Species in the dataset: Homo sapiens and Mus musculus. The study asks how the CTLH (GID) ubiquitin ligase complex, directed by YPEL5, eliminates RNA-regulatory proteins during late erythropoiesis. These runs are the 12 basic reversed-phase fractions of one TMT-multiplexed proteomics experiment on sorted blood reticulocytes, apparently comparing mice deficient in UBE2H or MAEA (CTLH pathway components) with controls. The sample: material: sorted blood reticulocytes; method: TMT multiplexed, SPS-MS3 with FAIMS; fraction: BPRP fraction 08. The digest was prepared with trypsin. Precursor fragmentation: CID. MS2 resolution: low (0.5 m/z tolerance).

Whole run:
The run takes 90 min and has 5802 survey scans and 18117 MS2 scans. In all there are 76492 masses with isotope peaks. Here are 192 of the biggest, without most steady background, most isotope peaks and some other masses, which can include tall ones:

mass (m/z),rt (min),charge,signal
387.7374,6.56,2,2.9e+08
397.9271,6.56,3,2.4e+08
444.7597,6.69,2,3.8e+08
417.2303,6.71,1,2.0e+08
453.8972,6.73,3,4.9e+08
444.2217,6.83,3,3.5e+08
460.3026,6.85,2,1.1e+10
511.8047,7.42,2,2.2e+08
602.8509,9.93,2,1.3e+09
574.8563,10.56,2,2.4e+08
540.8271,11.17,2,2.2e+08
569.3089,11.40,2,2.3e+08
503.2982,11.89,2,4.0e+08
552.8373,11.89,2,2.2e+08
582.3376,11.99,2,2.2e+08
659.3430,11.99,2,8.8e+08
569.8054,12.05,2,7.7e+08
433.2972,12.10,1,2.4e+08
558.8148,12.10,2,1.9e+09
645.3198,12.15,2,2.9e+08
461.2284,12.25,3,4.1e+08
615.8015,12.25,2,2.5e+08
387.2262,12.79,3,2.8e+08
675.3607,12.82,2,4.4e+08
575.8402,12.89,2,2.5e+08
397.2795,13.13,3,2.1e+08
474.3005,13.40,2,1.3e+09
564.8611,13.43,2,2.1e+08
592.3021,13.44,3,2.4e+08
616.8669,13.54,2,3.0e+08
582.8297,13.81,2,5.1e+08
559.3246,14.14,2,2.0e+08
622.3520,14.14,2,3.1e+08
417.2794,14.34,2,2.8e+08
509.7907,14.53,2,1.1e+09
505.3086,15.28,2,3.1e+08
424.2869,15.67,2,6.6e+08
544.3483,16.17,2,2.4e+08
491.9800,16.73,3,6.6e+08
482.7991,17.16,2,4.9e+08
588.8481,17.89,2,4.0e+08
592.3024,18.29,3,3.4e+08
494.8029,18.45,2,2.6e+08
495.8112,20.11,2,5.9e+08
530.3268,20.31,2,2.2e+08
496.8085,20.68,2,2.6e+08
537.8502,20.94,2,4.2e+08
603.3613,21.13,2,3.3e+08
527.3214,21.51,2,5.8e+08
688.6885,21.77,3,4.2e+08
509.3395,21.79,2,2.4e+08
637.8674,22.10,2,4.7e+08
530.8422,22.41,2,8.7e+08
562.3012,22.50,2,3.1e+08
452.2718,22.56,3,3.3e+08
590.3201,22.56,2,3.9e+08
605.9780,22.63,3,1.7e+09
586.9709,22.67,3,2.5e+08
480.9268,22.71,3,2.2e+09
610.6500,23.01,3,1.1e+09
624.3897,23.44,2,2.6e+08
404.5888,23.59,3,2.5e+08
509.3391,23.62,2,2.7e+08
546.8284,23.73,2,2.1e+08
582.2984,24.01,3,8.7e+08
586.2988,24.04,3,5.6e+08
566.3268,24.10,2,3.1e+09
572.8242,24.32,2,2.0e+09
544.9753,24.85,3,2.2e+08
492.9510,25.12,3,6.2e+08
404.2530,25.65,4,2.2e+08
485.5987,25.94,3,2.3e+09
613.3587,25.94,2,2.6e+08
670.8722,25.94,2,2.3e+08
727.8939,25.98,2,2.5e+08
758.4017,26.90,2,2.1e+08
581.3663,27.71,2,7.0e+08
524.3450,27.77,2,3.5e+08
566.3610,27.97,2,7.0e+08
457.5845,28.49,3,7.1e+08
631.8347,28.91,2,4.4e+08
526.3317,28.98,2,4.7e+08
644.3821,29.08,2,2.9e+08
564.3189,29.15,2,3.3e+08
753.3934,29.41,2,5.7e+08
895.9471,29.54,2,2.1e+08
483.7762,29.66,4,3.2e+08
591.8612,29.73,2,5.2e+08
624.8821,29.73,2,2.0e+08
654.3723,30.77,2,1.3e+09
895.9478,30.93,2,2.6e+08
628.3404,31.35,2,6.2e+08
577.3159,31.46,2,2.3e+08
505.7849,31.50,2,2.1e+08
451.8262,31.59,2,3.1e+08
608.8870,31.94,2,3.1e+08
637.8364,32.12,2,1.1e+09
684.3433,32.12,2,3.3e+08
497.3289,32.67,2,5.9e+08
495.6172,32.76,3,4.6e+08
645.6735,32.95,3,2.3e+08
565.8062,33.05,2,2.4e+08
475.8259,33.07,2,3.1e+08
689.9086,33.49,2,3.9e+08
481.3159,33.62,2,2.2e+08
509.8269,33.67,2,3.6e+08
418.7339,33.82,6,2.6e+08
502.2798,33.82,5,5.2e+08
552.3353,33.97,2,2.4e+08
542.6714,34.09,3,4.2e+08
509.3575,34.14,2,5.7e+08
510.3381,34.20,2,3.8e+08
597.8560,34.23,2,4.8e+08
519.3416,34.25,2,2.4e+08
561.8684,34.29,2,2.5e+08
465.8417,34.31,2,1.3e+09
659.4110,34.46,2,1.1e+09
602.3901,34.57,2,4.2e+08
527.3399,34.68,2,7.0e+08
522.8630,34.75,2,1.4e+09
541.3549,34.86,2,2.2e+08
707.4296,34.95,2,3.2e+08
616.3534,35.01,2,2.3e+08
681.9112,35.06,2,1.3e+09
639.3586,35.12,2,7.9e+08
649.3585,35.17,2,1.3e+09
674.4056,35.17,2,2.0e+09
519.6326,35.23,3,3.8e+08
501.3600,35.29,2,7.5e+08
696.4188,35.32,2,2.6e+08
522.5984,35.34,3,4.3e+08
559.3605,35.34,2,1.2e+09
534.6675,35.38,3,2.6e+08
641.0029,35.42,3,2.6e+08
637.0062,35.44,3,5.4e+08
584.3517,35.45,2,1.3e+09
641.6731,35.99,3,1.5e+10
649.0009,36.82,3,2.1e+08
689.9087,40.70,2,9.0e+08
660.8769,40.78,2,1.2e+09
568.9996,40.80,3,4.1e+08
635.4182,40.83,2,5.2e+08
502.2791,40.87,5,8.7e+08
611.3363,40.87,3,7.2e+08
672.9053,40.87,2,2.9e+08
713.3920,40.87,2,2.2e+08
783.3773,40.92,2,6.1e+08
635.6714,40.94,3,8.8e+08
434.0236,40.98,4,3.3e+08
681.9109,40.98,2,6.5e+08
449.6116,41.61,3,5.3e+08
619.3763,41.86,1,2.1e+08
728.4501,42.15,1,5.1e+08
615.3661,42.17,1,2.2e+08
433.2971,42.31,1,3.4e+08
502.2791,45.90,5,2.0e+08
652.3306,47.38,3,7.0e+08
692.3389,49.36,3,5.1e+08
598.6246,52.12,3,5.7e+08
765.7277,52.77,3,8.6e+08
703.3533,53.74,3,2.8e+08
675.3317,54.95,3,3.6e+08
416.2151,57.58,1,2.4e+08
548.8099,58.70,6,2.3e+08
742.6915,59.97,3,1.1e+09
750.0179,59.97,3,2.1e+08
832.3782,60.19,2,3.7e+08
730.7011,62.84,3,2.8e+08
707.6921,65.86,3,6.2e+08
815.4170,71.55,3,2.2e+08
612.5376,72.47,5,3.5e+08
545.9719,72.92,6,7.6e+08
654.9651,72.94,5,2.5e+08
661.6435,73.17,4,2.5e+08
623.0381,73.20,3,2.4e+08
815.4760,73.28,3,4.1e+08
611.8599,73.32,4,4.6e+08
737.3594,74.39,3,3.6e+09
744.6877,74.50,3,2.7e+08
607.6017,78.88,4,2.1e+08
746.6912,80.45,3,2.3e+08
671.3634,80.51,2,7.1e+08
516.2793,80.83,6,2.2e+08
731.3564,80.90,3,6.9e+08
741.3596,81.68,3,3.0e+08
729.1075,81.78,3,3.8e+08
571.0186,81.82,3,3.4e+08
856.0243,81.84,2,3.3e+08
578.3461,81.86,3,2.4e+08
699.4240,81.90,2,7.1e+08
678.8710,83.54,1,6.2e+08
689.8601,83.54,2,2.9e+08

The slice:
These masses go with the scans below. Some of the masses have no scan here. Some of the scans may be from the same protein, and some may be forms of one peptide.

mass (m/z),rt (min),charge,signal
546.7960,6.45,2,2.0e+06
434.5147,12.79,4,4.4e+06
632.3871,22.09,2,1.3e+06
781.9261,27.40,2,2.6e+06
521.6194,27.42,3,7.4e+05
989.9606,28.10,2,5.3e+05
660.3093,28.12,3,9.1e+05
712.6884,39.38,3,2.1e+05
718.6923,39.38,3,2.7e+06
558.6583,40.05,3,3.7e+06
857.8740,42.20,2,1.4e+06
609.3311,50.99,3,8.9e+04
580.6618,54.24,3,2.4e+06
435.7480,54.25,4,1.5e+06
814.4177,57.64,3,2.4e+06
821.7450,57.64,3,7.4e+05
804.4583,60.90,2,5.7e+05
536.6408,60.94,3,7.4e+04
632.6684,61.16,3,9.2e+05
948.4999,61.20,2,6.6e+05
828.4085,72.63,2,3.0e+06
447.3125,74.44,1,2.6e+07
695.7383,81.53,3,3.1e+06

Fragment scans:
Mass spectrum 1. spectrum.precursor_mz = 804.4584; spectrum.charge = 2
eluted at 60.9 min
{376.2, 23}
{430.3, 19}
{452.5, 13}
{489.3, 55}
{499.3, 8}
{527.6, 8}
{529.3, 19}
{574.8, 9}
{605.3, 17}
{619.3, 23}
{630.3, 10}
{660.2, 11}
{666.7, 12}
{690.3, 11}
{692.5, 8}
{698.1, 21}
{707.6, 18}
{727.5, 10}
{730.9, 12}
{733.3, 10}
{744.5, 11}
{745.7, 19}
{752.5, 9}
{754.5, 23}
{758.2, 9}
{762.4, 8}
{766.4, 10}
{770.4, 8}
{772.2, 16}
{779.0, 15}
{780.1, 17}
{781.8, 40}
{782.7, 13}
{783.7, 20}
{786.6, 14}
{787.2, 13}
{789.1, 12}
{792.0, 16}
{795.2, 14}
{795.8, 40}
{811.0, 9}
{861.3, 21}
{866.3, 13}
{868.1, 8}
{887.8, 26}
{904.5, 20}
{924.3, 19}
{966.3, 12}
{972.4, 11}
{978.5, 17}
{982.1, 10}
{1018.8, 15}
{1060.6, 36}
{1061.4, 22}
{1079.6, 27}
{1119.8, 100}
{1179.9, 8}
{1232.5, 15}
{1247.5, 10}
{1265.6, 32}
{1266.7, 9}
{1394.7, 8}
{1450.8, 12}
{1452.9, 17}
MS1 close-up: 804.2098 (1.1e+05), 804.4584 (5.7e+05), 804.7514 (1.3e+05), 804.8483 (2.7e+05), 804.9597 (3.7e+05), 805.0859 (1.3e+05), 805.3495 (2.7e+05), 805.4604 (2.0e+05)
Top candidate: [TMT6plex]-LSVTNMEDLK[TMT6plex], 0.99
Matched peaks: 489.3 y2, 795.8 prec-H2O 2+, 1265.6 y9, 1079.6 y7, 376.2 y1, 430.3 b2, 529.3 b3, 978.5 y6, 744.5 b5, 733.3 y4, 630.3 b4, 1266.7 y9 isotope

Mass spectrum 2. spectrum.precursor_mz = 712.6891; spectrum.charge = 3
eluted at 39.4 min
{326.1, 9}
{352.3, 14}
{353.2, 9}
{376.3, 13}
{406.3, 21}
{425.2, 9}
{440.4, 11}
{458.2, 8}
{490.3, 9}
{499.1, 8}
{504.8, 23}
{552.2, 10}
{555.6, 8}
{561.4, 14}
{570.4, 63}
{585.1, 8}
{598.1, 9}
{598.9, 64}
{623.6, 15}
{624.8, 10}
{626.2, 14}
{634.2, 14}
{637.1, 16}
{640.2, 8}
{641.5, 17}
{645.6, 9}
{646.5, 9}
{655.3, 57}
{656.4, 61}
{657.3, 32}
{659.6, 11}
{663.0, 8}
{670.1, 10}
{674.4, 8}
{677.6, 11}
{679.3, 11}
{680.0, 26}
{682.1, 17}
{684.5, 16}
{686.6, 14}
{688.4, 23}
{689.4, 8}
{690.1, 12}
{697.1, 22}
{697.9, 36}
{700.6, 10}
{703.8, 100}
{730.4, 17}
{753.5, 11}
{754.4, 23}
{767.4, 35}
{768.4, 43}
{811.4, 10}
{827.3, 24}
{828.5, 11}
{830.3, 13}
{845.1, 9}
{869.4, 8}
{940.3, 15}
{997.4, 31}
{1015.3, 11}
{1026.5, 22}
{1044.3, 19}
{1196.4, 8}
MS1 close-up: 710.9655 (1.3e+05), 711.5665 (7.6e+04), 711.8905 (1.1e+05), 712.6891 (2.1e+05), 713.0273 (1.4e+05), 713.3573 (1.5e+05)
Top candidate: [TMT6plex]-QGPELGSQLGLD[Dehydrated]GGPGDGDR, 0.30; [TMT6plex]-QGPELGS[Dehydrated]QLGLDGGPGDGDR, 0.05
Positional isomers that this scan does not fully resolve.
Matched peaks (best match): 703.8 b12 2+, 598.9 b10 2+, 570.4 b9 2+, 655.3 b11 2+, 997.4 y11, 827.3 y9, 754.4 b5, 1026.5 b8, 641.5 b4, 730.4 y8, 940.3 y10, 811.4 b6, 499.1 y11 2+

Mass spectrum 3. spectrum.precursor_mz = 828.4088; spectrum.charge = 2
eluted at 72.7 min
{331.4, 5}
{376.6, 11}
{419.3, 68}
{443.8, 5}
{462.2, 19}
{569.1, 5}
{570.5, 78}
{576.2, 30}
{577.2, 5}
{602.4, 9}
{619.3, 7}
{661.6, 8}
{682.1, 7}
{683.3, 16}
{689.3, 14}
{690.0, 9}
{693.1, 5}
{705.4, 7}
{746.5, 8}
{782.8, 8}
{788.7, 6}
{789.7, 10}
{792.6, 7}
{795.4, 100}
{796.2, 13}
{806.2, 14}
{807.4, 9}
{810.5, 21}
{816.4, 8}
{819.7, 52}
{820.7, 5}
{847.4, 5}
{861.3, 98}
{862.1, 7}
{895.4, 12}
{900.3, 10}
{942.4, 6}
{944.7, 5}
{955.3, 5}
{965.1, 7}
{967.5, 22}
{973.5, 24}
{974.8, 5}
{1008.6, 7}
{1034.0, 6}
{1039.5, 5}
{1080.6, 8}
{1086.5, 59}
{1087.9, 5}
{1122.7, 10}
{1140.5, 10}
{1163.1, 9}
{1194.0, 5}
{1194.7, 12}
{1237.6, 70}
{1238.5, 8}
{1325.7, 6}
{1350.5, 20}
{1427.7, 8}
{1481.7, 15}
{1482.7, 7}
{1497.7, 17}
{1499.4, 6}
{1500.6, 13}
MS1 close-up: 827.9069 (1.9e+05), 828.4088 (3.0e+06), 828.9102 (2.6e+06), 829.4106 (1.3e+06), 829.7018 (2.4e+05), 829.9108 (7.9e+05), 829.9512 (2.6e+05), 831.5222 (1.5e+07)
Top candidate: [TMT6plex]-TMNLGDFNDIMR, 0.99
Matched peaks: 795.4 y6, 861.3 b6, 1237.6 b9, 419.3 y3, 819.7 prec-H2O 2+, 576.2 b3, 967.5 y8, 1350.5 b10, 462.2 b2, 1481.7 b11, 689.3 b4, 796.2 y6 isotope, 1194.7 y10, 1122.7 b8, 1080.6 y9, 1238.5 b9 isotope, 746.5 b5, 1482.7 b11 isotope, 1008.6 b7, 862.1 b6 isotope, 1325.7 y11, 331.4 b1, 577.2 b3 isotope

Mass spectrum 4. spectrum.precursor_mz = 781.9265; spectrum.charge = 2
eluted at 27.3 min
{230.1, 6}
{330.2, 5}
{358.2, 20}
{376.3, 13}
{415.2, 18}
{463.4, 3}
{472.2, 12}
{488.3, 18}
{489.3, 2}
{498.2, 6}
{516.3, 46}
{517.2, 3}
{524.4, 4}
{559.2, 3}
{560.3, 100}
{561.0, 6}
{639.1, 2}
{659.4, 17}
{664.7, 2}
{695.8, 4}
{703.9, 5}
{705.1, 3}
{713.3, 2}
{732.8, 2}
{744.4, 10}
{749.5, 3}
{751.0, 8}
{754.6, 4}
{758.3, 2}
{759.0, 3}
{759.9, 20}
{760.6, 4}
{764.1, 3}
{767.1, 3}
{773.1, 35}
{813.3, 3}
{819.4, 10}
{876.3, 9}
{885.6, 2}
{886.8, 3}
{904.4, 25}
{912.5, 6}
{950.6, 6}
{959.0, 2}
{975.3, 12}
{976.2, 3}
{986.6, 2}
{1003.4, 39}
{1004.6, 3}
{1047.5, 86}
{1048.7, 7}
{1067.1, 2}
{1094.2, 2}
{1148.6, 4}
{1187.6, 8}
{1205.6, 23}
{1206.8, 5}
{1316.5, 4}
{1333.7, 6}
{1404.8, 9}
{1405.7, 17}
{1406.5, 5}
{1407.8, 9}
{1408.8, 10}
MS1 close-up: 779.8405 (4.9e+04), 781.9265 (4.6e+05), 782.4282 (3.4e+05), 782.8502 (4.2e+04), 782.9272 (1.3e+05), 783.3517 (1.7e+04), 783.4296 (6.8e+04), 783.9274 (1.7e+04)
Top candidate: [TMT6plex]-QGTPMC[Carbamidomethyl]VPSK[TMT6plex], 0.99
Matched peaks: 560.3 y3, 1047.5 y7, 516.3 b3, 1003.4 b7, 773.1 prec-H2O 2+, 904.4 b6, 1205.6 y9, 358.2 b1, 488.3 a3, 415.2 b2, 659.4 y4, 376.3 y1, 819.4 y5, 744.4 b5, 1048.7 y7 isotope, 498.2 b3-H2O, 330.2 a1, 1206.8 y9 isotope, 524.4 y7 2+, 1148.6 y8, 517.2 b3 isotope, 463.4 y2, 1004.6 b7 isotope

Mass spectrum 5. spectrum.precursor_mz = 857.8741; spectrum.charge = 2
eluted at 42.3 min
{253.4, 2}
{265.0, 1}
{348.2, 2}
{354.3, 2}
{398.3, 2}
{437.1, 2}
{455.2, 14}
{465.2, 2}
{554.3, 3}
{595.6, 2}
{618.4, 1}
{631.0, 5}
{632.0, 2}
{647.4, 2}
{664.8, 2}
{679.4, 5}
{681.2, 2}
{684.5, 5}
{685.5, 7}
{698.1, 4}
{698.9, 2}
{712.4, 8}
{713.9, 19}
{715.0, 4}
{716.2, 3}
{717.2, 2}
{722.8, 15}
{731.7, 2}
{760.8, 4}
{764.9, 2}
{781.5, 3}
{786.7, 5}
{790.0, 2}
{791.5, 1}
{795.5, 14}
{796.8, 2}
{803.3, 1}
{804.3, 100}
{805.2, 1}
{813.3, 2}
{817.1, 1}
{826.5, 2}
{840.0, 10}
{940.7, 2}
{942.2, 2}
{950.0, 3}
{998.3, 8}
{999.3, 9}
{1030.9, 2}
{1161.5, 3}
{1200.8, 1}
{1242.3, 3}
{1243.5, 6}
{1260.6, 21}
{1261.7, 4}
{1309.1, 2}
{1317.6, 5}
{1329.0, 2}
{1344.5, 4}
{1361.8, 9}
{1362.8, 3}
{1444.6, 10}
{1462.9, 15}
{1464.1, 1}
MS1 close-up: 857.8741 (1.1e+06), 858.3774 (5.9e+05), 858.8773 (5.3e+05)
Top candidate: SYFGNM[Oxidation]GPQYVTTYA, 0.99
Matched peaks: 1260.6 y11 or b11, 455.2 b4 or y4, 1444.6 b13-H2O, 999.3 y9, 1361.8 b12, 998.3 b9, 1317.6 y12, 1344.5 b12-NH3, 1362.8 b12 isotope, 554.3 y5, 1161.5 b10, 354.3 y3

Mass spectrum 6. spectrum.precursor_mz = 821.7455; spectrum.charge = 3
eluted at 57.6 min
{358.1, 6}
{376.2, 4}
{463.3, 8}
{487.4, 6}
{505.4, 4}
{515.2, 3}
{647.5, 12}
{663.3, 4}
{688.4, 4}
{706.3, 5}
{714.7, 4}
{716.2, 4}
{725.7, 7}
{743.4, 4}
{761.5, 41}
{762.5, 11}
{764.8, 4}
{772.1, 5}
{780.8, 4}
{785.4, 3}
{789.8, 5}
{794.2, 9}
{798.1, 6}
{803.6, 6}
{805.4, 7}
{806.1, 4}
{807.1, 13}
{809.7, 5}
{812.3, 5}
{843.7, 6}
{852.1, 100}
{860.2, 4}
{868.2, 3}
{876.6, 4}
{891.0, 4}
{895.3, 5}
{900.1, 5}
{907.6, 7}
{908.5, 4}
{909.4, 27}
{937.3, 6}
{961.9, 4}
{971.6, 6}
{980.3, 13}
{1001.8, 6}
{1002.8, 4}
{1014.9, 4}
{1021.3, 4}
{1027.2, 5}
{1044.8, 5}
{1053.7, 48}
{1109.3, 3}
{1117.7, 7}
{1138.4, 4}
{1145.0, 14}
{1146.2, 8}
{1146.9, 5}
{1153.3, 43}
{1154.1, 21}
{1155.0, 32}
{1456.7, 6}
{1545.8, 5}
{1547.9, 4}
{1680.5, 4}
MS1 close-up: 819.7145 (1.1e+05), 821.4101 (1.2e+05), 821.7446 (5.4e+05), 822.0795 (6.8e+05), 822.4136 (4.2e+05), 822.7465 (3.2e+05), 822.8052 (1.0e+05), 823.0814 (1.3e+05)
Top candidate: [TMT6plex]-QFSNMGLLSQTEDNPSSK[TMT6plex] + a sodium ion in place of a proton (+21.982 Da) (site open), 0.90
Matched peaks: 852.1 b13 2+, 1053.7 y17 2+, 761.5 y5, 909.4 b14 2+, 980.3 y16 2+, 647.5 y4, 762.5 y5 isotope, 794.2 b12 2+, 463.3 y2, 487.4 b2-H2O, 1456.7 y11, 706.3 b4, 688.4 b4-H2O, 743.4 y5-H2O, 376.2 y1, 505.4 b2

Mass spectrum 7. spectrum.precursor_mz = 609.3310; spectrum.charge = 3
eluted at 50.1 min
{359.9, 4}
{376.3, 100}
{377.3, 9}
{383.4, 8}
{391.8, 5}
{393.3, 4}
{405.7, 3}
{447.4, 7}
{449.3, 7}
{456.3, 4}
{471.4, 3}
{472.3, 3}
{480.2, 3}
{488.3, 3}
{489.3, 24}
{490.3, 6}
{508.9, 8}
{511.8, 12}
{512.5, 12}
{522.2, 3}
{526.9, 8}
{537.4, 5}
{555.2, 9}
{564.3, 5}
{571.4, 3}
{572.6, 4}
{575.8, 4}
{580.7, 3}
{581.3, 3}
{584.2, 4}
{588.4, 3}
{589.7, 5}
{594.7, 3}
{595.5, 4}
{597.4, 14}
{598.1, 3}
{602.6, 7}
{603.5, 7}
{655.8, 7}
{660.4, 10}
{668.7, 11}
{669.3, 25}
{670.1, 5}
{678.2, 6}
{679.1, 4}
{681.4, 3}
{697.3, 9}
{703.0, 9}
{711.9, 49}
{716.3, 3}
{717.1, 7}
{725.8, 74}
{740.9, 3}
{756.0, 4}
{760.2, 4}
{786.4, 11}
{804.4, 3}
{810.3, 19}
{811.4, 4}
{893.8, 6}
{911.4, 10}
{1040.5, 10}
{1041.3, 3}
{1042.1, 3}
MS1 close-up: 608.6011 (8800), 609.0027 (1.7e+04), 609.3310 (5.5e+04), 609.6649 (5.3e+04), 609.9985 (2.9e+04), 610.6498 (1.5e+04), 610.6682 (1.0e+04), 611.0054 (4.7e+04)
Top candidate: [TMT6plex]-YSGC[Carbamidomethyl]LTESN[Ammonia-loss]LIK[TMT6plex], 0.75
Matched peaks: 376.3 y1, 725.8 b11 2+, 669.3 b10 2+ or a4, 489.3 y2, 810.3 b5, 511.8 b7-H2O 2+, 786.4 y5, 911.4 b6, 1040.5 b7, 660.4 b10-H2O 2+, 555.2 b8-H2O 2+, 697.3 b4, 377.3 y1 isotope, 508.9 y7 2+, 490.3 y2 isotope, 811.4 b5 isotope, 393.3 b1, 480.2 b2, 472.3 y2-NH3, 471.4 y2-H2O

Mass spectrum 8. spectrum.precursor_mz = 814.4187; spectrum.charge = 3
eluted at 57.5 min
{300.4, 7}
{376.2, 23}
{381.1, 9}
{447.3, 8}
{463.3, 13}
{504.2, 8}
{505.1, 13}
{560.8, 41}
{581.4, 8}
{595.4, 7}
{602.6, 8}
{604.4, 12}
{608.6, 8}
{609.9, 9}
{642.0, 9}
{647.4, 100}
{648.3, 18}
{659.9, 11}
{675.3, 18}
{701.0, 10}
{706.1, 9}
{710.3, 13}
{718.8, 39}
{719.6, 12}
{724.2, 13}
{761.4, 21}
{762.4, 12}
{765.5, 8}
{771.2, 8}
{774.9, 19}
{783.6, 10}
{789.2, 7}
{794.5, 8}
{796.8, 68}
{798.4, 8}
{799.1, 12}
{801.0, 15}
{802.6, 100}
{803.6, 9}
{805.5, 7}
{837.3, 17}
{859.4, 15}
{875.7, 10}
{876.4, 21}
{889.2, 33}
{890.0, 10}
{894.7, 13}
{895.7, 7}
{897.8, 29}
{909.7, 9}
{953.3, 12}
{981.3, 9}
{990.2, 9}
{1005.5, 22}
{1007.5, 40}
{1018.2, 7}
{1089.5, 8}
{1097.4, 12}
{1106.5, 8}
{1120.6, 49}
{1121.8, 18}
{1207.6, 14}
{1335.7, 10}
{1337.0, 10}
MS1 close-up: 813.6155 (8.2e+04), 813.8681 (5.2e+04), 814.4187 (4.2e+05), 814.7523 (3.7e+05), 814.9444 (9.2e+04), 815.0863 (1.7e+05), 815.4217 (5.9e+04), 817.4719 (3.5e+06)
Compared with scan 6, this peptide measures about 21.98 Da lighter. Recurring here: scan 6's y1, y2, y4 and y5. Shifted by that mass, divided by the ion's charge: scan 6's b12 2+ to 783.6.
Top candidate: [TMT6plex]-QFSNMGLLSQTEDNPSSK[TMT6plex], 0.99
Matched peaks: 647.4 y4, 1120.6 b8, 560.8 b8 2+, 1007.5 b7, 718.8 b11 2+, 889.2 b14-H2O 2+, 897.8 b14 2+, 376.2 y1, 1005.5 y7, 876.4 y6, 761.4 y5, 648.3 y4 isotope, 1121.8 b8 isotope, 837.3 b5, 859.4 y6-NH3 or y14-H2O 2+, 1207.6 b9, 463.3 y2, 762.4 y5 isotope, 604.4 b9 2+, 783.6 b12 2+, 1335.7 b10, 990.2 b16 2+, 765.5 y12-H2O 2+, 1106.5 y8, 1089.5 y8-NH3, 595.4 b9-H2O 2+

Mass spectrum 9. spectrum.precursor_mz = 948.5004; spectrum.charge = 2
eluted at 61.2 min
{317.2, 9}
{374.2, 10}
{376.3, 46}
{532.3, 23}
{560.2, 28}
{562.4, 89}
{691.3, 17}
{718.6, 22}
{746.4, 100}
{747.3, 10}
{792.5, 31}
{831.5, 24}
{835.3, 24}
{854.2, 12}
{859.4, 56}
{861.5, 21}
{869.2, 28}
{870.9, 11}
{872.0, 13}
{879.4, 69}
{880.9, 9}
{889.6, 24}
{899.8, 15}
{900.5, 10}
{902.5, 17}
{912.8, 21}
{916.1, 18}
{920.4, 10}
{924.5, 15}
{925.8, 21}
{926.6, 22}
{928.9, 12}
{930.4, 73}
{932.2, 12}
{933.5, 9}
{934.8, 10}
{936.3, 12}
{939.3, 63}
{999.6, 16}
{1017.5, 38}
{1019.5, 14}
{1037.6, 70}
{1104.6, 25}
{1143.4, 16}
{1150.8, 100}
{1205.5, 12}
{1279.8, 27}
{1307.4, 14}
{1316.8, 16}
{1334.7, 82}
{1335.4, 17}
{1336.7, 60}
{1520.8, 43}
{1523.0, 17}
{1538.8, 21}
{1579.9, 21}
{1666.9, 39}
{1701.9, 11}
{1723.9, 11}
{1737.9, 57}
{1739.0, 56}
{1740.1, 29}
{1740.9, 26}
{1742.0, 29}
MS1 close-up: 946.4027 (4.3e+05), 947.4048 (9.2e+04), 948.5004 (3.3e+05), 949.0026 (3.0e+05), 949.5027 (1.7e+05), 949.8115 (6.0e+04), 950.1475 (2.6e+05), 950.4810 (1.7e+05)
Top candidate: [TMT6plex]-SGWGELSASTEWK[TMT6plex], 0.99
Matched peaks: 746.4 b5, 1150.8 y8, 562.4 y2, 1334.7 b11, 1037.6 y7, 879.4 y5, 939.3 prec-H2O 2+, 1336.7 y10, 859.4 b6, 376.3 y1, 1520.8 b12, 1017.5 b8, 792.5 y4, 560.2 b3, 1279.8 y9, 1104.6 b9, 831.5 a6, 532.3 a3, 718.6 a5, 1579.9 y12, 861.5 y5-H2O, 1523.0 y11, 691.3 y3, 1316.8 b11-H2O, 999.6 b8-H2O, 1205.5 b10, 747.3 b5 isotope, 374.2 b2, 317.2 b1, 933.5 y6-NH3

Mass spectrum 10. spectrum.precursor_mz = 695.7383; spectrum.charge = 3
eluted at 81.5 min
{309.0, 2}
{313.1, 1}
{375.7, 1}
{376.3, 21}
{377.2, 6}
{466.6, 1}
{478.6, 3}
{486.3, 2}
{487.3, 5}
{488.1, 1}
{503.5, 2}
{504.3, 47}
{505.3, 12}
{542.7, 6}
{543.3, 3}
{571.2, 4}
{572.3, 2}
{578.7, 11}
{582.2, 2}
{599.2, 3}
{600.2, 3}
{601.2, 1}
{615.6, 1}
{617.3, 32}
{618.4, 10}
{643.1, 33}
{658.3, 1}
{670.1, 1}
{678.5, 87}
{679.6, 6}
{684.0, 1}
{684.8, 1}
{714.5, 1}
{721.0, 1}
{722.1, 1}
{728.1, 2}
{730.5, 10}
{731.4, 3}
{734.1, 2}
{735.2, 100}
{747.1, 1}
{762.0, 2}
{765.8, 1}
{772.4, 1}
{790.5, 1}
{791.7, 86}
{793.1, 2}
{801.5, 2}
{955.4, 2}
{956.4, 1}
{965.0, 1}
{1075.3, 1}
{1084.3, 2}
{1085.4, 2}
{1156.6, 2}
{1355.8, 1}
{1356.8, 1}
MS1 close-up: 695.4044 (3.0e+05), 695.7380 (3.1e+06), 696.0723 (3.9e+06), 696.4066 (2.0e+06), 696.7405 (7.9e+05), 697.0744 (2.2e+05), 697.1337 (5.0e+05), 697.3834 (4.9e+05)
Top candidate: [TMT6plex]-VELPTWEAEAIIQK[TMT6plex], 0.99
Matched peaks: 735.2 b11 2+, 678.5 b10 2+, 791.7 b12 2+, 504.3 y2, 643.1 b9 2+, 617.3 y3, 376.3 y1, 505.3 y2 isotope, 578.7 b8 2+, 618.4 y3 isotope, 730.5 y4, 377.2 y1 isotope, 542.7 b7 2+, 487.3 y2-NH3, 571.2 b3, 600.2 y3-NH3, 731.4 y4 isotope, 599.2 y3-H2O, 486.3 y2-H2O, 955.4 b6, 956.4 b6 isotope, 488.1 y2-NH3 isotope, 601.2 y3-NH3 isotope

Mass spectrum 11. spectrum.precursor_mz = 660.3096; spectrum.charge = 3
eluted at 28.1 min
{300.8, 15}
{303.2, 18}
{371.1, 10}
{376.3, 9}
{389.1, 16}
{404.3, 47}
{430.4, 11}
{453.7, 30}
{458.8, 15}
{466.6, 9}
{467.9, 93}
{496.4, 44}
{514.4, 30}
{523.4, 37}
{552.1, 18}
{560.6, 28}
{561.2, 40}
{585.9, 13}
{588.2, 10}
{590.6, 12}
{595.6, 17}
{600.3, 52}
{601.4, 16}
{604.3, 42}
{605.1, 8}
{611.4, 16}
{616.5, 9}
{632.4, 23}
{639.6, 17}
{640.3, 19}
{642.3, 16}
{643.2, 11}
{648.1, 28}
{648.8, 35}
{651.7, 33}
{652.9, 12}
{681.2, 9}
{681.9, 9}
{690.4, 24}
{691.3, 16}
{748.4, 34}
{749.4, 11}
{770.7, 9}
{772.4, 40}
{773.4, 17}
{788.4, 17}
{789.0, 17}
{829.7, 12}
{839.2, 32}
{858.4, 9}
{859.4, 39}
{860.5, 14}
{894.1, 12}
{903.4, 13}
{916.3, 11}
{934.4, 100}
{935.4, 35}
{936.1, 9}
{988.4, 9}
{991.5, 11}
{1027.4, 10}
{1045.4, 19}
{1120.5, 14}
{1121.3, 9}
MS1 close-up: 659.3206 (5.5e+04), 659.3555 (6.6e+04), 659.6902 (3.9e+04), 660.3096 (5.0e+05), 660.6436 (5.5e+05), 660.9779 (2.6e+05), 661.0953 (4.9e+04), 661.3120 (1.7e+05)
Top candidate: [TMT6plex]-SMQDGWGESDGPVTGAR, 0.99
Matched peaks: 934.4 b6, 600.3 y6, 404.3 y4, 604.3 b9 2+, 561.2 b8 2+, 772.4 y8, 859.4 y9, 523.4 y11 2+, 935.4 b6 isotope, 748.4 b5, 839.2 b14 2+, 690.4 b11 2+, 1045.4 y11, 640.3 y7-NH3, 303.2 y3, 788.4 b13 2+, 773.4 y8 isotope, 601.4 y6 isotope, 300.8 y6 2+, 860.5 y9 isotope, 1120.5 b8, 903.4 b16 2+, 991.5 b7, 430.4 y9 2+, 749.4 b5 isotope, 988.4 y10, 1121.3 b8 isotope, 616.5 y12 2+, 858.4 b15-H2O 2+

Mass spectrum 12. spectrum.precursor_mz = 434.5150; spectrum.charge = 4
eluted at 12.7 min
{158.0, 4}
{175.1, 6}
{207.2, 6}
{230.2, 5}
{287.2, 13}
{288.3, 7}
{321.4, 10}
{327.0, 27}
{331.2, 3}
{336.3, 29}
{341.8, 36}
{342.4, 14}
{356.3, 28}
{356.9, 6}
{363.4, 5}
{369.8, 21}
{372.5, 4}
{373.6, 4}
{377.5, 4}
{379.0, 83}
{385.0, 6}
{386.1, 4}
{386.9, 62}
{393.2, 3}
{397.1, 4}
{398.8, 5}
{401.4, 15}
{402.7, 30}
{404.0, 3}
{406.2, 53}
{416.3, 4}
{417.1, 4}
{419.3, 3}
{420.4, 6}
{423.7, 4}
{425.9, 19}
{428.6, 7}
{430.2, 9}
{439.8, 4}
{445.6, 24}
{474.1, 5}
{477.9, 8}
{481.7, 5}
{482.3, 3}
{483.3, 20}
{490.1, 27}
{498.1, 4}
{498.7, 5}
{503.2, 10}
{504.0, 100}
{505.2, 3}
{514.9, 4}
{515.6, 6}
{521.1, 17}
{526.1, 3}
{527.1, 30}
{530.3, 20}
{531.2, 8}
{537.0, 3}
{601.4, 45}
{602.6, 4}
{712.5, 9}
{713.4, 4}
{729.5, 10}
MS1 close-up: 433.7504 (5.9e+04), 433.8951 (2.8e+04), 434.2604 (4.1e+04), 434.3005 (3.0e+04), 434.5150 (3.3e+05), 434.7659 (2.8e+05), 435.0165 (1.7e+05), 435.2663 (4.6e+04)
Top candidate: [TMT6plex]-GQK[TMT6plex]PHQAEILR, 0.99
Matched peaks: 504.0 b5 2+, 379.0 b6 3+, 386.9 b3 2+, 601.4 y5, 402.7 b7 3+, 336.3 b5 3+, 356.3 y6-H2O 2+, 530.3 y4, 521.1 b10 3+, 401.4 y3, 287.2 b1, 729.5 y6, 712.5 y6-NH3, 430.2 prec-H2O 4+, 531.2 y4 isotope, 175.1 y1, 713.4 y6-NH3 isotope, 482.3 y8 2+

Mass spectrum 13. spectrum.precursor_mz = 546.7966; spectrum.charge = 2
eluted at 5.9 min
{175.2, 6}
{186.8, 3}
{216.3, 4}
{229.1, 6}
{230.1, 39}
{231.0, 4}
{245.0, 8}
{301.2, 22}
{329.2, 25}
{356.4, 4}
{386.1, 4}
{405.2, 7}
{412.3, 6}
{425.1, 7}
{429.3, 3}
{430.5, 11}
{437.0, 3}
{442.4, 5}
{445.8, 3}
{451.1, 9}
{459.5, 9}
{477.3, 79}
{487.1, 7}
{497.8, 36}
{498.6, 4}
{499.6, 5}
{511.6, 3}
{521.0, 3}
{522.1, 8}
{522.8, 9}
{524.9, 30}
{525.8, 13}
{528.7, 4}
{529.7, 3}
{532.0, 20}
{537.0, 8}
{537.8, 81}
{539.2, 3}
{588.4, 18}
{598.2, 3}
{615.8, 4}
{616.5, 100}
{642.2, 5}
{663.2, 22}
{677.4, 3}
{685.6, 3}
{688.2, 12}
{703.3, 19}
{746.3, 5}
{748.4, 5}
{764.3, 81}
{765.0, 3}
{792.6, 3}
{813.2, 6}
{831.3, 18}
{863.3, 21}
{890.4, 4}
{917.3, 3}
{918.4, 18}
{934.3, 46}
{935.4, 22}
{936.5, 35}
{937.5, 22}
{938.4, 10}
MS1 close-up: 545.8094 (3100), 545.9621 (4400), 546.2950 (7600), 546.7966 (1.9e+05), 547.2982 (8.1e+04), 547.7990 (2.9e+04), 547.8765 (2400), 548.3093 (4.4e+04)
Top candidate: [TMT6plex]-VTGESQSR, 0.99
Matched peaks: 616.5 b4, 537.8 prec-H2O 2+, 764.3 y7, 477.3 y4, 230.1 y4-H2O 2+, 329.2 b1, 301.2 a1, 663.2 y6, 703.3 b5, 831.3 b6, 918.4 b7, 245.0 y2-NH3, 175.2 y1, 412.3 b2-H2O, 746.3 y7-H2O, 890.4 a7

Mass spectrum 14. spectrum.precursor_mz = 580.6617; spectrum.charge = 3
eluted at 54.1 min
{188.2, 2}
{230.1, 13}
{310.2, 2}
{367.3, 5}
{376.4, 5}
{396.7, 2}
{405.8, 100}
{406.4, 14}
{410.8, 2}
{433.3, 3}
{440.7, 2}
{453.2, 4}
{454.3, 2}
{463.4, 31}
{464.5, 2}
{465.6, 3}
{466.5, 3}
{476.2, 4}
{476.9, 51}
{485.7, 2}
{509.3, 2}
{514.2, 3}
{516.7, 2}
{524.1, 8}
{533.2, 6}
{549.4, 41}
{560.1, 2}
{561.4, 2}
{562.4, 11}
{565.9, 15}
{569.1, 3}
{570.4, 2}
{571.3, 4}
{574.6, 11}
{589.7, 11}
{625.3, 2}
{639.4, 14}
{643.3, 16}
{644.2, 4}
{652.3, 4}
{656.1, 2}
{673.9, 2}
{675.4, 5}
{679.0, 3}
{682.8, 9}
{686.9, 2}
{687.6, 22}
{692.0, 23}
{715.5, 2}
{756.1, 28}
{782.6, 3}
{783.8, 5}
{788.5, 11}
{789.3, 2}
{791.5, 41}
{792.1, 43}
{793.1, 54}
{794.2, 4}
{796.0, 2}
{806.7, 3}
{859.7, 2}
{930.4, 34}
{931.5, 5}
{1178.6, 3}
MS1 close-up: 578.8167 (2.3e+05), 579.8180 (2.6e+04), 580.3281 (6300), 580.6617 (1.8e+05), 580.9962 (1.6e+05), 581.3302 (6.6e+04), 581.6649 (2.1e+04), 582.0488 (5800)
Top candidate: [TMT6plex]-HFEATDILVSK[TMT6plex] with a sodium ion in place of a proton (+21.982 Da); the site is not settled, 0.90
Matched peaks: 476.9 b6 2+, 549.4 y8 2+, 463.4 y6 2+ or y2, 687.6 y10 2+, 643.3 b3, 639.4 b9 2+, 788.5 y5, 574.6 prec-H2O 3+, 562.4 y3, 589.7 b8 2+, 682.8 b10 2+, 524.1 b7-H2O 2+, 533.2 b7 2+, 675.4 y4, 367.3 b1, 644.2 b3 isotope, 514.2 b2, 1178.6 b8, 625.3 b3-H2O

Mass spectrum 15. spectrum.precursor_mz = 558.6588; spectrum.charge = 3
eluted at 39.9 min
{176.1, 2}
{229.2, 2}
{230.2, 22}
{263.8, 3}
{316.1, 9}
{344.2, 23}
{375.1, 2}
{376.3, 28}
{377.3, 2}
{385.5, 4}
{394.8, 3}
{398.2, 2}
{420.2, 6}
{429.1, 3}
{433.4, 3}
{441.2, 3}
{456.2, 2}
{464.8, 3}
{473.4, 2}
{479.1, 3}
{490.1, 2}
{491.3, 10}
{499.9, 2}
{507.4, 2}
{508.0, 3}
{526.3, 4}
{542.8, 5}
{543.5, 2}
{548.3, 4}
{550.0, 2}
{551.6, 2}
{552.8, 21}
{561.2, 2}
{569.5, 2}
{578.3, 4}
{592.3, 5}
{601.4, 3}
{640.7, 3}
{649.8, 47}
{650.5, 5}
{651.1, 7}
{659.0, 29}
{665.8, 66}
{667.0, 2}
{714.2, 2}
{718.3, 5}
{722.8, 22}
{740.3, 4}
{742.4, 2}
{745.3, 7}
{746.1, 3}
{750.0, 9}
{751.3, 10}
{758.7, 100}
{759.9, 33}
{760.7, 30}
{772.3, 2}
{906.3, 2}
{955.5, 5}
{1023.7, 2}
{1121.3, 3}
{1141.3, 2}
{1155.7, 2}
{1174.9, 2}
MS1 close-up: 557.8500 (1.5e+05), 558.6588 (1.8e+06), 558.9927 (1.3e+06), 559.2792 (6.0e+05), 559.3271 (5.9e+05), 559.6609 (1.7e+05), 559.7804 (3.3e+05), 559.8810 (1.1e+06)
Top candidate: [TMT6plex]-NPLPPSVGVADK[TMT6plex] + a sodium ion in place of a proton (+21.982 Da) (site open), 0.65; [TMT6plex]-NLREPGSISDK[TMT6plex], 0.10
More than one peptide fits the precursor and some of the fragments.
Matched peaks (best match): 665.8 y11 2+, 649.8 b11 2+, 376.3 y1, 344.2 b1, 552.8 prec-H2O 3+, 316.1 a1, 651.1 b4, 420.2 y6 2+, 740.3 y5, 526.3 a3, 441.2 b2, 377.3 y1 isotope

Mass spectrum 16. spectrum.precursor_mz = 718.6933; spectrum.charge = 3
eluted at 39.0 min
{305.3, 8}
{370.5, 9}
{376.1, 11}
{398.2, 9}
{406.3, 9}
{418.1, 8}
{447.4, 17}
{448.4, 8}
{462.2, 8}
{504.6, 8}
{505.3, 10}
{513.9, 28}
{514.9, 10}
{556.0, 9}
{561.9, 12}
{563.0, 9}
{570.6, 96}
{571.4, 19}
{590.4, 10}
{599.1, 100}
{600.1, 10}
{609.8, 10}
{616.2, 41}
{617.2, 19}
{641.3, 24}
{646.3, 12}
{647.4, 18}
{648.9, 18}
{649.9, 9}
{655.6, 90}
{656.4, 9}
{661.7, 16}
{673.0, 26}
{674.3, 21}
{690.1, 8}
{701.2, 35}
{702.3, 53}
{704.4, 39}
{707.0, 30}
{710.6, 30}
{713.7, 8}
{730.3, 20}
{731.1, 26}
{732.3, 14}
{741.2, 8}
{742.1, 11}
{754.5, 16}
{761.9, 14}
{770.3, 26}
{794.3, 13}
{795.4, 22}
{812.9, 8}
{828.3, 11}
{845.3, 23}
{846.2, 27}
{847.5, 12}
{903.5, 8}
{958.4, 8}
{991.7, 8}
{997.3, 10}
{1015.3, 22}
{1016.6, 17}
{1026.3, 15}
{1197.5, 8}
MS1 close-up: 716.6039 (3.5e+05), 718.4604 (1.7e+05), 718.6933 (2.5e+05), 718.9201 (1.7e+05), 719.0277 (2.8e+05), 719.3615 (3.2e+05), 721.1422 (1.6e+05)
Top candidate: [TMT6plex]-QGPELGSQLGLDGGPGDGDR, 0.99
Matched peaks: 599.1 b10 2+, 655.6 b11 2+, 616.2 y6, 701.2 y15 2+, 641.3 b4, 845.3 y9, 730.3 y8, 617.2 y6 isotope, 754.5 b5, 646.3 b11-H2O 2+, 828.3 y9-NH3, 398.2 b2-NH3, 462.2 y4, 958.4 y10, 812.9 y17-H2O 2+

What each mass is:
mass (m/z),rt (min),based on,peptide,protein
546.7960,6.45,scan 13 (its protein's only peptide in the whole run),[TMT6plex]-VTGESQSR,Tnrc6a (rests on one peptide)
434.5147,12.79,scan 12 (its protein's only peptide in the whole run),[TMT6plex]-GQK[TMT6plex]PHQAEILR,Oas3 (rests on one peptide)
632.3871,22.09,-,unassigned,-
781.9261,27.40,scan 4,[TMT6plex]-QGTPMC[Carbamidomethyl]VPSK[TMT6plex],Eif5b
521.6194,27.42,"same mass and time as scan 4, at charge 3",[TMT6plex]-QGTPMC[Carbamidomethyl]VPSK[TMT6plex],Eif5b
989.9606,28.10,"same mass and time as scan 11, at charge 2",[TMT6plex]-SMQDGWGESDGPVTGAR,Tnrc6b
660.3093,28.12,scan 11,[TMT6plex]-SMQDGWGESDGPVTGAR,Tnrc6b
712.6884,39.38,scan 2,[TMT6plex]-QGPELGSQLGLD[Dehydrated]GGPGDGDR (only a guess),"Edc4, if the peptide is right"
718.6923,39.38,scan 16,[TMT6plex]-QGPELGSQLGLDGGPGDGDR,Edc4
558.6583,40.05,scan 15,"[TMT6plex]-NPLPPSVGVADK[TMT6plex] and a sodium ion in place of a proton (+21.982 Da), position not fixed by the fragments (uncertain)","Serbp1, if the peptide is right"
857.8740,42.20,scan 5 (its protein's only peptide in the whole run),SYFGNM[Oxidation]GPQYVTTYA,Alas2 (rests on one peptide)
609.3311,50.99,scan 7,[TMT6plex]-YSGC[Carbamidomethyl]LTESN[Ammonia-loss]LIK[TMT6plex] (uncertain),"Tgm2, if the peptide is right"
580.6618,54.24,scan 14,[TMT6plex]-HFEATDILVSK[TMT6plex] with a sodium ion in place of a proton (+21.982 Da) (unlocalised),Eif5b
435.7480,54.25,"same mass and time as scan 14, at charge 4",[TMT6plex]-HFEATDILVSK[TMT6plex] + a sodium ion in place of a proton (+21.982 Da) (site open),Eif5b
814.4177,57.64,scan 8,[TMT6plex]-QFSNMGLLSQTEDNPSSK[TMT6plex],Tnrc6b
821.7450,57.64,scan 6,"[TMT6plex]-QFSNMGLLSQTEDNPSSK[TMT6plex] plus a sodium ion in place of a proton (+21.982 Da), site not determined",Tnrc6b
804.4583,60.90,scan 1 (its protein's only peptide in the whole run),[TMT6plex]-LSVTNMEDLK[TMT6plex],Daglb (rests on one peptide)
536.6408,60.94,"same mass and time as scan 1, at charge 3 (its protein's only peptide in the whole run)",[TMT6plex]-LSVTNMEDLK[TMT6plex],Daglb (rests on one peptide)
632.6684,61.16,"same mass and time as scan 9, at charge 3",[TMT6plex]-SGWGELSASTEWK[TMT6plex],Tnrc6b
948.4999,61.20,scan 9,[TMT6plex]-SGWGELSASTEWK[TMT6plex],Tnrc6b
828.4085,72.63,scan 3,[TMT6plex]-TMNLGDFNDIMR,Tnrc6b
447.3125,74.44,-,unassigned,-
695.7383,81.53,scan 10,[TMT6plex]-VELPTWEAEAIIQK[TMT6plex],Inpp5d

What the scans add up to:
- Scans 3, 6, 8, 9 and 11: 4 peptides of Trinucleotide repeat-containing gene 6B protein (Tnrc6b, Q8BKI2). These scans cover residues 715-727, 1026-1042, 1099-1116 and 1131-1142 of its 1810 residues.
- Scans 4 and 14: 2 peptides of Eukaryotic translation initiation factor 5B (Eif5b, Q05D44). These scans cover residues 1117-1126 and 1171-1181 of its 1216 residues.